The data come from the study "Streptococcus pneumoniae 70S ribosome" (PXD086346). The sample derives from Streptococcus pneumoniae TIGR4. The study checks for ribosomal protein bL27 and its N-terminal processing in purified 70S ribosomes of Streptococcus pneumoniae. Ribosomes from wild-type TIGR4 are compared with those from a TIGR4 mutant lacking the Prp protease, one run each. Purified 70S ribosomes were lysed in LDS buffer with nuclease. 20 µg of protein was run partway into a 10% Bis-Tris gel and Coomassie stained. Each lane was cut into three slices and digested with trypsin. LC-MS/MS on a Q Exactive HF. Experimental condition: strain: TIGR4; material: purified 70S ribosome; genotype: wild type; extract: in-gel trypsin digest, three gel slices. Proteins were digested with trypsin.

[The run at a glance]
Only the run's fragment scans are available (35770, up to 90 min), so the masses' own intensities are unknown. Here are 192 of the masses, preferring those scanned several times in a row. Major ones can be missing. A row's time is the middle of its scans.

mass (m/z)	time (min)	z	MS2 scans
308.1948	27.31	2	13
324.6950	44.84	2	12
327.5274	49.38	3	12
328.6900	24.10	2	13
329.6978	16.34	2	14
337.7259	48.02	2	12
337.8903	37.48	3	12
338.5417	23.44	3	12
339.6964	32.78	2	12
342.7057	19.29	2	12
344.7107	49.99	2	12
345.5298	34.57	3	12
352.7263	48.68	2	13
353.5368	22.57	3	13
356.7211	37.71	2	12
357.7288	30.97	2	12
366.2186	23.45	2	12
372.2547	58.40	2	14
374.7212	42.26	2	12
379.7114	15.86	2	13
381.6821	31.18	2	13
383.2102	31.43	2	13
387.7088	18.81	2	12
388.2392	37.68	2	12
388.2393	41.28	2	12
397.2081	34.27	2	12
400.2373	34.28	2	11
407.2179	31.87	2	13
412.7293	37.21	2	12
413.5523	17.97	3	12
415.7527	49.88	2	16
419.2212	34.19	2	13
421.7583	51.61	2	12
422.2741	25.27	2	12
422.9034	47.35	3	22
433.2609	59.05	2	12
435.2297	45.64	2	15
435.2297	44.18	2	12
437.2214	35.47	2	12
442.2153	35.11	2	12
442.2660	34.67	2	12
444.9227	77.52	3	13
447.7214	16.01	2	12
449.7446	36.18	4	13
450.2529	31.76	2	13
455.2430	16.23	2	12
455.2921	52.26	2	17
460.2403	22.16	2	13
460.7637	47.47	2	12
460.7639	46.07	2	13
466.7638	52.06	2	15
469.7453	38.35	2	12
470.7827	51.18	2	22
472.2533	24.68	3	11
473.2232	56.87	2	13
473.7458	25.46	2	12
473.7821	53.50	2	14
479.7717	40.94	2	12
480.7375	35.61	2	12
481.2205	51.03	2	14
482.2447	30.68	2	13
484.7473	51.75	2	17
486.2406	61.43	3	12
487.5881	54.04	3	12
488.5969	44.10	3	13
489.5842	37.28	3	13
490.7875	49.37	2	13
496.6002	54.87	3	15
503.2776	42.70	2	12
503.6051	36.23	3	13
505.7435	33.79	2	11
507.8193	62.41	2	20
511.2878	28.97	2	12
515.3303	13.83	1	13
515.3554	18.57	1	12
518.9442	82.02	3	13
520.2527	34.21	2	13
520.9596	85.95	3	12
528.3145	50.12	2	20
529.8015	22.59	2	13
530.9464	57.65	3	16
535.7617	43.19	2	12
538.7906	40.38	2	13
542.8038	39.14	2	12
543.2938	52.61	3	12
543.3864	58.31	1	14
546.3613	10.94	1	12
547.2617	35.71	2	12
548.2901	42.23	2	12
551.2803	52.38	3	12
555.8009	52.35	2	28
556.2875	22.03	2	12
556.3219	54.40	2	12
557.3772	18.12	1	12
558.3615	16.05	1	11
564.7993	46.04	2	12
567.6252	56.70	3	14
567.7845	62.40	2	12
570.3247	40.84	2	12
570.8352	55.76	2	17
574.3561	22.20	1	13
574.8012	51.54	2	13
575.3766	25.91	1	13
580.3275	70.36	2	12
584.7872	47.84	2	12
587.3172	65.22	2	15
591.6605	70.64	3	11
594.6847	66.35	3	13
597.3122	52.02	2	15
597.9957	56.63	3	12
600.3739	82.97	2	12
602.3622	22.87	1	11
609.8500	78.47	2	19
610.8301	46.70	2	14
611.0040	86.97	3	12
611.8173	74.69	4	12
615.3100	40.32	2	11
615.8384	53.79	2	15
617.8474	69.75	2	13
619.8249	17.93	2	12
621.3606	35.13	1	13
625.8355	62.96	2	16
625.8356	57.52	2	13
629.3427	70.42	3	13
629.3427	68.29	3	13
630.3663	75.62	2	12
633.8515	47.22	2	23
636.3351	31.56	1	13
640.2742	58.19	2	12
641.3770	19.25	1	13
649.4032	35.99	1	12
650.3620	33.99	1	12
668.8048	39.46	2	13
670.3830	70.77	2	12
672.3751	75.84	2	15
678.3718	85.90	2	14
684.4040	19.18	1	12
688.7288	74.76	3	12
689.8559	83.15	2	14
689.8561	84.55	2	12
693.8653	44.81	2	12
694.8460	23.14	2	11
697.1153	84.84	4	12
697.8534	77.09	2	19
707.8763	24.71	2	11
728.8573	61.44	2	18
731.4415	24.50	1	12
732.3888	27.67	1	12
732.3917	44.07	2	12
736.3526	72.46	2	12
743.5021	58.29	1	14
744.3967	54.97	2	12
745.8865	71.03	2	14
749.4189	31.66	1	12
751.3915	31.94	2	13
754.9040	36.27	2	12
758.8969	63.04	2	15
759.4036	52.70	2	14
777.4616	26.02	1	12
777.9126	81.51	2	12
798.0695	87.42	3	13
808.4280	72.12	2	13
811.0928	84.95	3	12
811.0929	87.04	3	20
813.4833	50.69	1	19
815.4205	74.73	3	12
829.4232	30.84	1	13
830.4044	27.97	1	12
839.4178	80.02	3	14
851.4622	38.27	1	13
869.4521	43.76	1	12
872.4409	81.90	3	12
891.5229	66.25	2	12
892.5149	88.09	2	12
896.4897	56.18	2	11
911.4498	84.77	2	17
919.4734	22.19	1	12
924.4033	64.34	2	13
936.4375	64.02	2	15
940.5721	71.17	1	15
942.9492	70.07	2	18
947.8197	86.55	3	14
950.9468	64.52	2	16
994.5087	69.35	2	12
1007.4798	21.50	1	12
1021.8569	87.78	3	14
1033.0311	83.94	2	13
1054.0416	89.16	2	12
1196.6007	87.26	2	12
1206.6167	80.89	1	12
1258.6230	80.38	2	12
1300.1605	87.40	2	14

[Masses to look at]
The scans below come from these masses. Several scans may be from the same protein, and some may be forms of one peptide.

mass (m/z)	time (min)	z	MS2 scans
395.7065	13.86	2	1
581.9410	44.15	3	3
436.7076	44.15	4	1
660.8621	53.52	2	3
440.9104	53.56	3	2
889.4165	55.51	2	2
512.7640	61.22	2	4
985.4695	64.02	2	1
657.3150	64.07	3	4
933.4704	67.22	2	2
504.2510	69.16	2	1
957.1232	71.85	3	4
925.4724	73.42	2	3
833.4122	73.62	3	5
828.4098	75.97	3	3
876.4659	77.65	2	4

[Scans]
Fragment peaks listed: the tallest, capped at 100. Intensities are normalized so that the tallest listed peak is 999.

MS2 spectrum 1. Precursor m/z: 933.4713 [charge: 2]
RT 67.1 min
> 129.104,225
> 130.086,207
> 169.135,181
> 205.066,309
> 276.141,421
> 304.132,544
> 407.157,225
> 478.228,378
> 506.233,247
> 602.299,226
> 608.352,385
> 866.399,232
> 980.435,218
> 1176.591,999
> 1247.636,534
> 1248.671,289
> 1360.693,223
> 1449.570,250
Candidate sequences:
1. TTM(ox)GVLAPVNEEFLNSK, strong, 90%
Source protein: Oligopeptide-binding protein AliA (aliA, P35592)
Peak annotations: 129.104 -> y1-H2O, 130.086 -> y1-NH3, 304.132 -> M(ox)GV internal, 407.157 -> b4, 506.233 -> b5, 1176.591 -> y10, 1247.636 -> y11, 1360.693 -> y12

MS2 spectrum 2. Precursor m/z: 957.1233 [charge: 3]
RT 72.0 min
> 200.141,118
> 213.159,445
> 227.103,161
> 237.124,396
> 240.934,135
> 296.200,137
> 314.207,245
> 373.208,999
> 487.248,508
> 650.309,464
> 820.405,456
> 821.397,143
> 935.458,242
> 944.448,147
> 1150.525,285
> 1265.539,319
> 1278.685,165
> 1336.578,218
Candidate sequences:
1. LVTYGDEWKDVNLADSQDGLYNPEK, strong, 90%
Source protein: Oligopeptide-binding protein AliA (aliA, P35592)
Peak annotations: 213.159 -> b2, 227.103 -> PE internal, 296.200 -> b3-H2O, 314.207 -> b3, 373.208 -> y3, 487.248 -> y4, 650.309 -> y5, 820.405 -> y7, 935.458 -> y8, 944.448 -> y17-H2O++, 1150.525 -> y10, 1265.539 -> y11, 1336.578 -> y12

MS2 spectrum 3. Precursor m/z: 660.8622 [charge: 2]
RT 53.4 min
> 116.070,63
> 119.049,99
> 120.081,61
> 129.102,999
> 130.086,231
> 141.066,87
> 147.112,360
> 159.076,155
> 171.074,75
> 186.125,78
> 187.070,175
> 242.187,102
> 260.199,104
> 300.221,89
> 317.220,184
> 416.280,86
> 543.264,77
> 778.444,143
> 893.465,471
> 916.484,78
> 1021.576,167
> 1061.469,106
Candidate sequences:
1. GEIKDFSQVGIK, very strong, 99%
Source protein: Oligopeptide-binding protein AliA (aliA, P35592)
Peak annotations: 120.081 -> imm. F, 129.102 -> y1-H2O, 130.086 -> y1-NH3, 147.112 -> y1, 159.076 -> a2, 187.070 -> b2, 242.187 -> y2-H2O, 260.199 -> y2, 317.220 -> y3, 416.280 -> y4, 778.444 -> y7, 893.465 -> y8, 1021.576 -> y9

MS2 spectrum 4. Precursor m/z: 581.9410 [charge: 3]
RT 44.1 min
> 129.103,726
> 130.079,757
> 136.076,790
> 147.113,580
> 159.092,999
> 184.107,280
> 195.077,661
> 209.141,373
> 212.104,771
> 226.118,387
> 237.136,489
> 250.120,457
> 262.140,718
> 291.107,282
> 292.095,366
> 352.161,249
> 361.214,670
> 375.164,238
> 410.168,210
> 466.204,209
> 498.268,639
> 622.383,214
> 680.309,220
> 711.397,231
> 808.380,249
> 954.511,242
Candidate sequences:
1. NPNYWDKDNVHVDK, strong, 90%
Source protein: Oligopeptide-binding protein AliA (aliA, P35592)
Peak annotations: 129.103 -> y1-H2O, 136.076 -> imm. Y, 147.113 -> y1, 159.092 -> imm. W, 184.107 -> a2, 195.077 -> b2-NH3, 209.141 -> VH-CO internal, 212.104 -> b2, 237.136 -> VH internal, 262.140 -> y2, 352.161 -> HVD internal, 375.164 -> PNY internal, 466.204 -> DNVH internal, 498.268 -> y4, 954.511 -> y8

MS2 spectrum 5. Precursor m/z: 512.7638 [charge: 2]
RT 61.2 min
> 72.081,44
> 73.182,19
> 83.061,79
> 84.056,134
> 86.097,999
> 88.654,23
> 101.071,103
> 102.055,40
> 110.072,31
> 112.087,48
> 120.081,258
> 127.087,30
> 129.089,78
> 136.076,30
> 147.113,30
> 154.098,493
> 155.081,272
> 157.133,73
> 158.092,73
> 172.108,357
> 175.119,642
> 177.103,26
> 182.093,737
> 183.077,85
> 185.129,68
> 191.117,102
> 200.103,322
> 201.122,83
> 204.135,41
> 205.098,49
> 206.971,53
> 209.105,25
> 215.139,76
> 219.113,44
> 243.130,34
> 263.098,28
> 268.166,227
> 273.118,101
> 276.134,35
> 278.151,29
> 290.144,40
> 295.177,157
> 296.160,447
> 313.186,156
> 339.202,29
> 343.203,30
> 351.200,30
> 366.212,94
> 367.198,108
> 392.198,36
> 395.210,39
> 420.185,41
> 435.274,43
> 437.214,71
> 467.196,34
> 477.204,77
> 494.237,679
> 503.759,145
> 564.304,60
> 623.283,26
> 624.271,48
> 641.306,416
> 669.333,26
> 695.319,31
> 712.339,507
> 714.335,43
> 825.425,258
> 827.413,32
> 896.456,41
Candidate sequences:
1. QAIAFGFDR, strong, 90%
2. QALAFGFDR, very weak, 10%
These differ only by I and L, which have the same mass.
Source protein: Oligopeptide-binding protein AliA (aliA, P35592)
Peak annotations, assuming the first: 86.097 -> imm. L/I, 101.071 -> a1, 112.087 -> imm. R-NH3, 120.081 -> imm. F, 157.133 -> AI-CO internal, 158.092 -> y1-NH3, 172.108 -> a2, 175.119 -> y1, 177.103 -> FG-CO internal, 182.093 -> b2-H2O, 183.077 -> b2-NH3, 185.129 -> AI internal, 191.117 -> AF-CO internal, 200.103 -> b2, 205.098 -> FG internal, 219.113 -> AF internal, 273.118 -> y2-NH3, 276.134 -> AFG internal, 290.144 -> y2, 295.177 -> b3-H2O, 296.160 -> b3-NH3, 313.186 -> b3, 366.212 -> b4-H2O, 367.198 -> b4-NH3, 420.185 -> y3-NH3, 437.214 -> y3, 467.196 -> FGFD internal, 477.204 -> y4-NH3, 494.237 -> y4, 503.759 -> precursor-H2O++, 623.283 -> y5-H2O, 624.271 -> y5-NH3, 641.306 -> y5, 695.319 -> y6-NH3, 712.339 -> y6, 825.425 -> y7, 896.456 -> y8

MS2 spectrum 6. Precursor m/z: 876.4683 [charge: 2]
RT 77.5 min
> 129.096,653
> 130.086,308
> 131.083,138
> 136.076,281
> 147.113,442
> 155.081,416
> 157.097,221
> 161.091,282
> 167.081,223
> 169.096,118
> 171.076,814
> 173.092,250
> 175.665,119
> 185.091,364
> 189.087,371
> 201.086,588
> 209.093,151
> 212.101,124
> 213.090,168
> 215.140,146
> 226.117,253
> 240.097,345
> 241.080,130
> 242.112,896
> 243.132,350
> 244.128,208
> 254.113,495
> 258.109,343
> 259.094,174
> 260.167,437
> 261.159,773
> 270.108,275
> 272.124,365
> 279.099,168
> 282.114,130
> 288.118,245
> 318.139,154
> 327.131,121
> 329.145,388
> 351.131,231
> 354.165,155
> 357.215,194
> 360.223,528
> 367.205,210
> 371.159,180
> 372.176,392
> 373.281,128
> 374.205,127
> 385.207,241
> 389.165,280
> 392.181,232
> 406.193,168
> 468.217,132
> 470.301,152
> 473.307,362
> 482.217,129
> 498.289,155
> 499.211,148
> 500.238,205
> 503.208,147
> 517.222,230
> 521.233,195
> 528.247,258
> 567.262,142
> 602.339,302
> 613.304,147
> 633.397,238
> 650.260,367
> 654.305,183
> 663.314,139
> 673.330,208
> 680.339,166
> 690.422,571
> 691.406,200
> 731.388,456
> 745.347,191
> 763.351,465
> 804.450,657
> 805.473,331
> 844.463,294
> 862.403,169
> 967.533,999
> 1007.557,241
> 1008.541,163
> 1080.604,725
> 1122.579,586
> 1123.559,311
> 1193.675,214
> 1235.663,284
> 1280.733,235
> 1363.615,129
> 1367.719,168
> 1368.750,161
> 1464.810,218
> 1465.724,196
Candidate sequences:
1. ATDPSSLLYNGPYLLK, weak, 50%
2. ATDPSSILYNGPYLLK, weak, 50%
These differ only by I and L, which have the same mass.
Source protein: Oligopeptide-binding protein AliA (aliA, P35592)
Peak annotations, assuming the first: 130.086 -> y1-NH3, 136.076 -> imm. Y, 147.113 -> y1, 155.081 -> b2-H2O, 173.092 -> b2, 254.113 -> PSS-H2O internal, 270.108 -> b3-H2O, 272.124 -> PSS internal, 288.118 -> b3, 373.281 -> y3, 374.205 -> PYL internal, 385.207 -> PSSL internal, 498.289 -> PSSLL internal, 633.397 -> y5, 654.305 -> b7-H2O, 690.422 -> y6, 804.450 -> y7, 967.533 -> y8, 1080.604 -> y9, 1193.675 -> y10, 1280.733 -> y11, 1464.810 -> y13
Likely interfering peptide: TSAEQIDYLEELVNK/2 at m/z 876.44, with 189.087 -> b2, 360.223 -> y3, 389.165 -> b4, 473.307 -> y4, 517.222 -> b5

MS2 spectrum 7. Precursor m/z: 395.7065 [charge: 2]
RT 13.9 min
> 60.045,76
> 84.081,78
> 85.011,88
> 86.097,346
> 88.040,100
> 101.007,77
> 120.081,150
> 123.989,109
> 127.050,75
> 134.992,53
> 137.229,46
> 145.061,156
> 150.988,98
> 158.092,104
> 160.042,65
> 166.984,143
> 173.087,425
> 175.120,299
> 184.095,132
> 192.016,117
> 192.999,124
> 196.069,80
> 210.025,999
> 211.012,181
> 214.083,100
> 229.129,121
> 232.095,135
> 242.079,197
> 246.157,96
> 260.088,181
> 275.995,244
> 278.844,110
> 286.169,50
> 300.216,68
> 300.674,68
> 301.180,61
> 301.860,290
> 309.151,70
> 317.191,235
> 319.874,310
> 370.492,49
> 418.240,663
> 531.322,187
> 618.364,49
Candidate sequences:
1. DGSLTAAR, very strong, 99%
Source protein: Oligopeptide-binding protein AliA (aliA, P35592)
Peak annotations: 60.045 -> imm. S, 86.097 -> imm. L/I, 88.040 -> a1, 145.061 -> a2, 158.092 -> y1-NH3, 175.120 -> y1, 229.129 -> y2-NH3, 232.095 -> a3, 242.079 -> b3-H2O, 246.157 -> y2, 260.088 -> b3, 300.674 -> y6-H2O++, 317.191 -> y3, 418.240 -> y4, 531.322 -> y5, 618.364 -> y6

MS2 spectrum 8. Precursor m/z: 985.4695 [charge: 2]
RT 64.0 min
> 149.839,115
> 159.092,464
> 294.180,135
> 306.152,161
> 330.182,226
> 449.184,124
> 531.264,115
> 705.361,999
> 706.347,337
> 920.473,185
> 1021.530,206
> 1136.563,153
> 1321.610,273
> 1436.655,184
Candidate sequences:
1. LSFWDGQDTSKPAENFK, strong, 90%
Source protein: Oligopeptide-binding protein AliA (aliA, P35592)
Peak annotations: 159.092 -> imm. W, 294.180 -> y2, 330.182 -> b3-H2O, 449.184 -> FWD internal, 705.361 -> y6, 920.473 -> y8, 1021.530 -> y9, 1136.563 -> y10, 1436.655 -> y13

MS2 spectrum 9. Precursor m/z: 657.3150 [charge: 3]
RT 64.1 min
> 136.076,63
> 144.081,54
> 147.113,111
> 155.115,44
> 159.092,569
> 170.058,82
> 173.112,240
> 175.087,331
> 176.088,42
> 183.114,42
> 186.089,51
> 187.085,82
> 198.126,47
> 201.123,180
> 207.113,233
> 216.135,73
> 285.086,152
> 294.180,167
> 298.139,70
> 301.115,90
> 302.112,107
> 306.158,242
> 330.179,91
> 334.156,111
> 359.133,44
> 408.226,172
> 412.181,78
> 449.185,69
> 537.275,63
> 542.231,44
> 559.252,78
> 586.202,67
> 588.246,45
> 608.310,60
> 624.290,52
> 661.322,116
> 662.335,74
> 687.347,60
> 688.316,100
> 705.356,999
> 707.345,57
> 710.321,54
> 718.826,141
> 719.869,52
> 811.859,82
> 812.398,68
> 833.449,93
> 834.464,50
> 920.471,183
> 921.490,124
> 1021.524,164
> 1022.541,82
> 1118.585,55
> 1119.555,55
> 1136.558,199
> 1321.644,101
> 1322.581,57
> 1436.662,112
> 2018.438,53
The same neutral mass as scan 8, in a different charge state and at about the same time. The peaks in common include that scan's y2, y6, y8, y9, y10 and y13.
Candidate sequences:
1. LSFWDGQDTSKPAENFK, very strong, 99%
Source protein: Oligopeptide-binding protein AliA (aliA, P35592)
Peak annotations: 147.113 -> y1, 159.092 -> imm. W, 183.114 -> b2-H2O, 201.123 -> b2, 216.135 -> SK internal, 294.180 -> y2, 298.139 -> PAE internal, 301.115 -> DGQ internal, 302.112 -> WD internal, 306.158 -> FW-CO internal, 330.179 -> b3-H2O, 334.156 -> FW internal, 359.133 -> WDG internal, 408.226 -> y3, 412.181 -> PAEN internal, 449.185 -> FWD internal, 537.275 -> y4, 559.252 -> PAENF internal, 608.310 -> y5, 624.290 -> b11-H2O++, 661.322 -> y12++, 687.347 -> y6-H2O, 688.316 -> b6-H2O, 705.356 -> y6, 710.321 -> y13-NH3++, 718.826 -> y13++, 833.449 -> y7, 920.471 -> y8, 1021.524 -> y9, 1136.558 -> y10, 1321.644 -> y12, 1436.662 -> y13

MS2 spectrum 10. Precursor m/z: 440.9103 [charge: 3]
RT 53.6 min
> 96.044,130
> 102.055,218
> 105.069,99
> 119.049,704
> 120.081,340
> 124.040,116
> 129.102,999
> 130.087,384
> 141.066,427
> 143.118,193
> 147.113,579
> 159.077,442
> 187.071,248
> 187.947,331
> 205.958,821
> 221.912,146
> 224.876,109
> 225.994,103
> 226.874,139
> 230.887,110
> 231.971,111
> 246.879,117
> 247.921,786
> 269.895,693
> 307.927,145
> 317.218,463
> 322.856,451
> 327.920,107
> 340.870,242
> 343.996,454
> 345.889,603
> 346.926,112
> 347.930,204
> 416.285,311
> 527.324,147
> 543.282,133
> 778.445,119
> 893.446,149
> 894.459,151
The same neutral mass as scan 3, in a different charge state and at about the same time. The peaks in common include that scan's b2, y1, y3, y4 and y7.
Candidate sequences:
1. GEIKDFSQVGIK, strong, 90%
Source protein: Oligopeptide-binding protein AliA (aliA, P35592)
Peak annotations: 102.055 -> imm. E, 120.081 -> imm. F, 129.102 -> y1-H2O, 130.087 -> y1-NH3, 147.113 -> y1, 159.077 -> a2, 187.071 -> b2, 317.218 -> y3, 416.285 -> y4, 527.324 -> y5-NH3, 543.282 -> b5, 778.445 -> y7

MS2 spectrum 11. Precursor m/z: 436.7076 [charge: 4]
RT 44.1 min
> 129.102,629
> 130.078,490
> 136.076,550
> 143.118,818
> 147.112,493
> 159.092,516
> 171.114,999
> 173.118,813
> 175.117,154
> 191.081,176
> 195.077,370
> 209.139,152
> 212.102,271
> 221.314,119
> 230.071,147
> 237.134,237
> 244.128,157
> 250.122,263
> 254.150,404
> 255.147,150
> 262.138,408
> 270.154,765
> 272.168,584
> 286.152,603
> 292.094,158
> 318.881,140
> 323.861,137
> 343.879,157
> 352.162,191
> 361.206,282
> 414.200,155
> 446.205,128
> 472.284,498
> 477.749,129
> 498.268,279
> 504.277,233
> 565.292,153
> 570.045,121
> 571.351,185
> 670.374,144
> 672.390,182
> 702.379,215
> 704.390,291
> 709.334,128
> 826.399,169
Same neutral mass as scan 4, in a different charge state and at about the same time. Shared peaks include scan 4's b2, y1, y2 and y4.
Candidate sequences:
1. NPNYWDKDNVHVDK, very strong, 99%
Source protein: Oligopeptide-binding protein AliA (aliA, P35592)
Peak annotations: 129.102 -> y1-H2O, 136.076 -> imm. Y, 147.112 -> y1, 159.092 -> imm. W, 195.077 -> b2-NH3, 212.102 -> b2, 244.128 -> y2-H2O, 262.138 -> y2, 352.162 -> HVD internal, 361.206 -> y3, 477.749 -> y8++, 498.268 -> y4, 826.399 -> y7

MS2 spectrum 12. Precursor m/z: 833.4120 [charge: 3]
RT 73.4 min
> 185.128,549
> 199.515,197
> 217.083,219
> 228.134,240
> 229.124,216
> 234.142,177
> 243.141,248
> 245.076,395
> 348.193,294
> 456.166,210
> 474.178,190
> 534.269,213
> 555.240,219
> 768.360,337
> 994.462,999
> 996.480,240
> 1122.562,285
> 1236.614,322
Candidate sequences:
1. ALDEQTVQYTLNKPESFWNSK, strong, 90%
Source protein: Oligopeptide-binding protein AliA (aliA, P35592)
Peak annotations: 185.128 -> b2, 217.083 -> ES internal, 228.134 -> VQ internal, 234.142 -> y2, 245.076 -> DE internal, 348.193 -> y3, 534.269 -> y4, 768.360 -> y6, 994.462 -> y8, 1122.562 -> y9, 1236.614 -> y10

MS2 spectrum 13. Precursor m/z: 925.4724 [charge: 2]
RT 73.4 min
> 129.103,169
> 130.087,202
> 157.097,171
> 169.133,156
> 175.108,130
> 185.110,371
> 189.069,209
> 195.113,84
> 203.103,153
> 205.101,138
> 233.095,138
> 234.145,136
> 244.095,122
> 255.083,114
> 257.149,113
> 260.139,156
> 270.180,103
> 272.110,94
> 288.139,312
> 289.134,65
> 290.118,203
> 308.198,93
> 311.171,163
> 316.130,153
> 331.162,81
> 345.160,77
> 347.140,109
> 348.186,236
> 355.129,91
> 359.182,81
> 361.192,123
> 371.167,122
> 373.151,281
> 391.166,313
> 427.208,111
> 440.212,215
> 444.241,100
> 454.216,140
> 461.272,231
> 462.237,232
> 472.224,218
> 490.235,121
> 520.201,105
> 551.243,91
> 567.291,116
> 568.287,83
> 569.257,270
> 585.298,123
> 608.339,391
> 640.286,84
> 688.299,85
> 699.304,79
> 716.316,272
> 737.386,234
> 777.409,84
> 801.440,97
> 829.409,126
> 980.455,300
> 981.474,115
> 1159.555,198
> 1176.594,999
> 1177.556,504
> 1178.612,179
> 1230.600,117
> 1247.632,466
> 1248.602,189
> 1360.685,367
Relative to scan 1, this peptide measures about 16.00 Da lighter. Recurring here: that scan's y10 and y11. Shifted by that mass: that scan's b4 to 391.166, b5 to 490.235.
Candidate sequences:
1. TTMGVLAPVNEEFLNSK, very strong, 99%
Source protein: Oligopeptide-binding protein AliA (aliA, P35592)
Peak annotations: 129.103 -> y1-H2O, 130.087 -> y1-NH3, 157.097 -> GV internal, 175.108 -> a2, 189.069 -> MG internal, 203.103 -> b2, 205.101 -> TM-CO internal, 233.095 -> TM internal, 234.145 -> y2, 244.095 -> NE internal, 270.180 -> GVL internal, 288.139 -> MGV internal, 290.118 -> TMG internal, 311.171 -> PVN internal, 316.130 -> b3-H2O, 331.162 -> y3-NH3, 348.186 -> y3, 373.151 -> b4-H2O, 391.166 -> b4, 440.212 -> PVNE internal, 444.241 -> y4-NH3, 461.272 -> y4, 462.237 -> a5, 472.224 -> b5-H2O, 490.235 -> b5, 520.201 -> NEEF internal, 569.257 -> PVNEE internal, 585.298 -> b6-H2O, 608.339 -> y5, 737.386 -> y6, 980.455 -> y8, 1159.555 -> y10-NH3, 1176.594 -> y10, 1230.600 -> y11-NH3, 1247.632 -> y11

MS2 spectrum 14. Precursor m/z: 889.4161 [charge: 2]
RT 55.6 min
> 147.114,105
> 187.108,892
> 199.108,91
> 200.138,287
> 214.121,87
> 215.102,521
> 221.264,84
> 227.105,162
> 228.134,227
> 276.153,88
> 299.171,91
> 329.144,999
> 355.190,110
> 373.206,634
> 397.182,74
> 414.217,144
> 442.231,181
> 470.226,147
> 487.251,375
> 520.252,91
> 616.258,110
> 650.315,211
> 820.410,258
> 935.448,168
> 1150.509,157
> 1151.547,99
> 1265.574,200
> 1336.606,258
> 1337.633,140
Against scan 2, the neutral mass is about 1091.53 Da lighter. Shared peaks include that scan's y3, y4, y5, y7, y8 and y12.
Candidate sequences:
1. DVNLADSQDGLYNPEK, very strong, 99%
Source protein: Oligopeptide-binding protein AliA (aliA, P35592)
Peak annotations: 147.114 -> y1, 187.108 -> a2, 199.108 -> PE-CO internal, 200.138 -> NL-CO internal, 215.102 -> b2, 227.105 -> PE internal, 228.134 -> NL internal, 276.153 -> y2, 299.171 -> NLA internal, 329.144 -> b3, 373.206 -> y3, 442.231 -> b4, 470.226 -> y4-NH3, 487.251 -> y4, 650.315 -> y5, 820.410 -> y7, 935.448 -> y8, 1265.574 -> y11, 1336.606 -> y12

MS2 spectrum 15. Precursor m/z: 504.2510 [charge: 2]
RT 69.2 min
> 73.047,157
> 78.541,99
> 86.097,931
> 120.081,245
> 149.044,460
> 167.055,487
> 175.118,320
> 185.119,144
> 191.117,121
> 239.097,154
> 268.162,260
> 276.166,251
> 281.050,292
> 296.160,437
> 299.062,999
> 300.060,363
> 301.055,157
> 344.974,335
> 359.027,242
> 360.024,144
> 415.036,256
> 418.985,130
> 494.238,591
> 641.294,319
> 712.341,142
Relative to scan 5, this peptide measures about 17.03 Da lighter. The peaks in common include that scan's y1, y4, y5 and y6. Shifted by that mass: scan 5's b3 to 296.160.
Candidate sequences:
1. (pyro)-QAIAFGFDR, strong, 90%
2. (pyro)-QALAFGFDR, very weak, 10%
These differ only by I and L, which have the same mass.
Source protein: Oligopeptide-binding protein AliA (aliA, P35592)
Peak annotations, assuming the first: 86.097 -> imm. L/I, 120.081 -> imm. F, 175.118 -> y1, 268.162 -> a3, 296.160 -> b3, 494.238 -> y4, 641.294 -> y5, 712.341 -> y6

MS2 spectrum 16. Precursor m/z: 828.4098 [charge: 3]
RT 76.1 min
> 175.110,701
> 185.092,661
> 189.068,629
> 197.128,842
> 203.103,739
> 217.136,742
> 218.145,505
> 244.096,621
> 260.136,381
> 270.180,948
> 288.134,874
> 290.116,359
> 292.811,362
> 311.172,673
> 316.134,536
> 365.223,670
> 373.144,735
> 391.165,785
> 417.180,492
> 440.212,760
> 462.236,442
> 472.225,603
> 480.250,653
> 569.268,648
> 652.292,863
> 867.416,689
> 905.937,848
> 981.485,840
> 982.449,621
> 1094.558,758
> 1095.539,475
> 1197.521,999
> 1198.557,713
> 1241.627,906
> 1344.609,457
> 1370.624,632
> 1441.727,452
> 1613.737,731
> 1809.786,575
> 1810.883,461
Relative to scan 13, this peptide measures about 633.28 Da heavier. Shared peaks include that scan's b2 and b4. Shifted by that mass: that scan's y2 to 867.416 (y8 here), y4 to 1094.558 (y10 here), y5 to 1241.627 (y11 here), y8 to 1613.737 (y14 here).
Candidate sequences:
1. TTMGVLAPVNEEFLNSKGDDFAK, strong, 90%
Source protein: Oligopeptide-binding protein AliA (aliA, P35592)
Peak annotations: 175.110 -> a2, 185.092 -> b2-H2O, 203.103 -> b2, 270.180 -> GVL internal, 290.116 -> TMG internal, 311.172 -> PVN internal, 316.134 -> b3-H2O, 365.223 -> y3, 391.165 -> b4, 440.212 -> PVNE internal, 462.236 -> y4-H2O, 472.225 -> b5-H2O, 480.250 -> y4, 652.292 -> y6, 867.416 -> y8, 1094.558 -> y10, 1095.539 -> b11-H2O, 1241.627 -> y11, 1613.737 -> y14

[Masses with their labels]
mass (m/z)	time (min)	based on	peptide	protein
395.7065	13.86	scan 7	DGSLTAAR	aliA
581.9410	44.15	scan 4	NPNYWDKDNVHVDK	aliA
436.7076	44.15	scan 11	NPNYWDKDNVHVDK	aliA
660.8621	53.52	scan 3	GEIKDFSQVGIK	aliA
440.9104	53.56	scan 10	GEIKDFSQVGIK	aliA
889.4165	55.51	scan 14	DVNLADSQDGLYNPEK	aliA
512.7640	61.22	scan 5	QAIAFGFDR	aliA
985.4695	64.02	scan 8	LSFWDGQDTSKPAENFK	aliA
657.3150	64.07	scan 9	LSFWDGQDTSKPAENFK	aliA
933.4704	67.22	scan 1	TTM(ox)GVLAPVNEEFLNSK	aliA
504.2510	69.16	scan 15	(pyro)-QAIAFGFDR	aliA
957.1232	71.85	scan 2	LVTYGDEWKDVNLADSQDGLYNPEK	aliA
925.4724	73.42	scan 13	TTMGVLAPVNEEFLNSK	aliA
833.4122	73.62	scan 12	ALDEQTVQYTLNKPESFWNSK	aliA
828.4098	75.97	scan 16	TTMGVLAPVNEEFLNSKGDDFAK	aliA
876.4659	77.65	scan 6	ATDPSSLLYNGPYLLK (I or L uncertain)	aliA

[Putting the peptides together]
- Scans 1, 2, 3, 4, 5, 6, 7, 8, 9, 10, 11, 12, 13, 14, 15 and 16: 11 peptides of Oligopeptide-binding protein AliA (aliA, P35592). These scans cover residues 151-222, 235-248, 251-275, 340-348 and 390-414 of its 660 residues.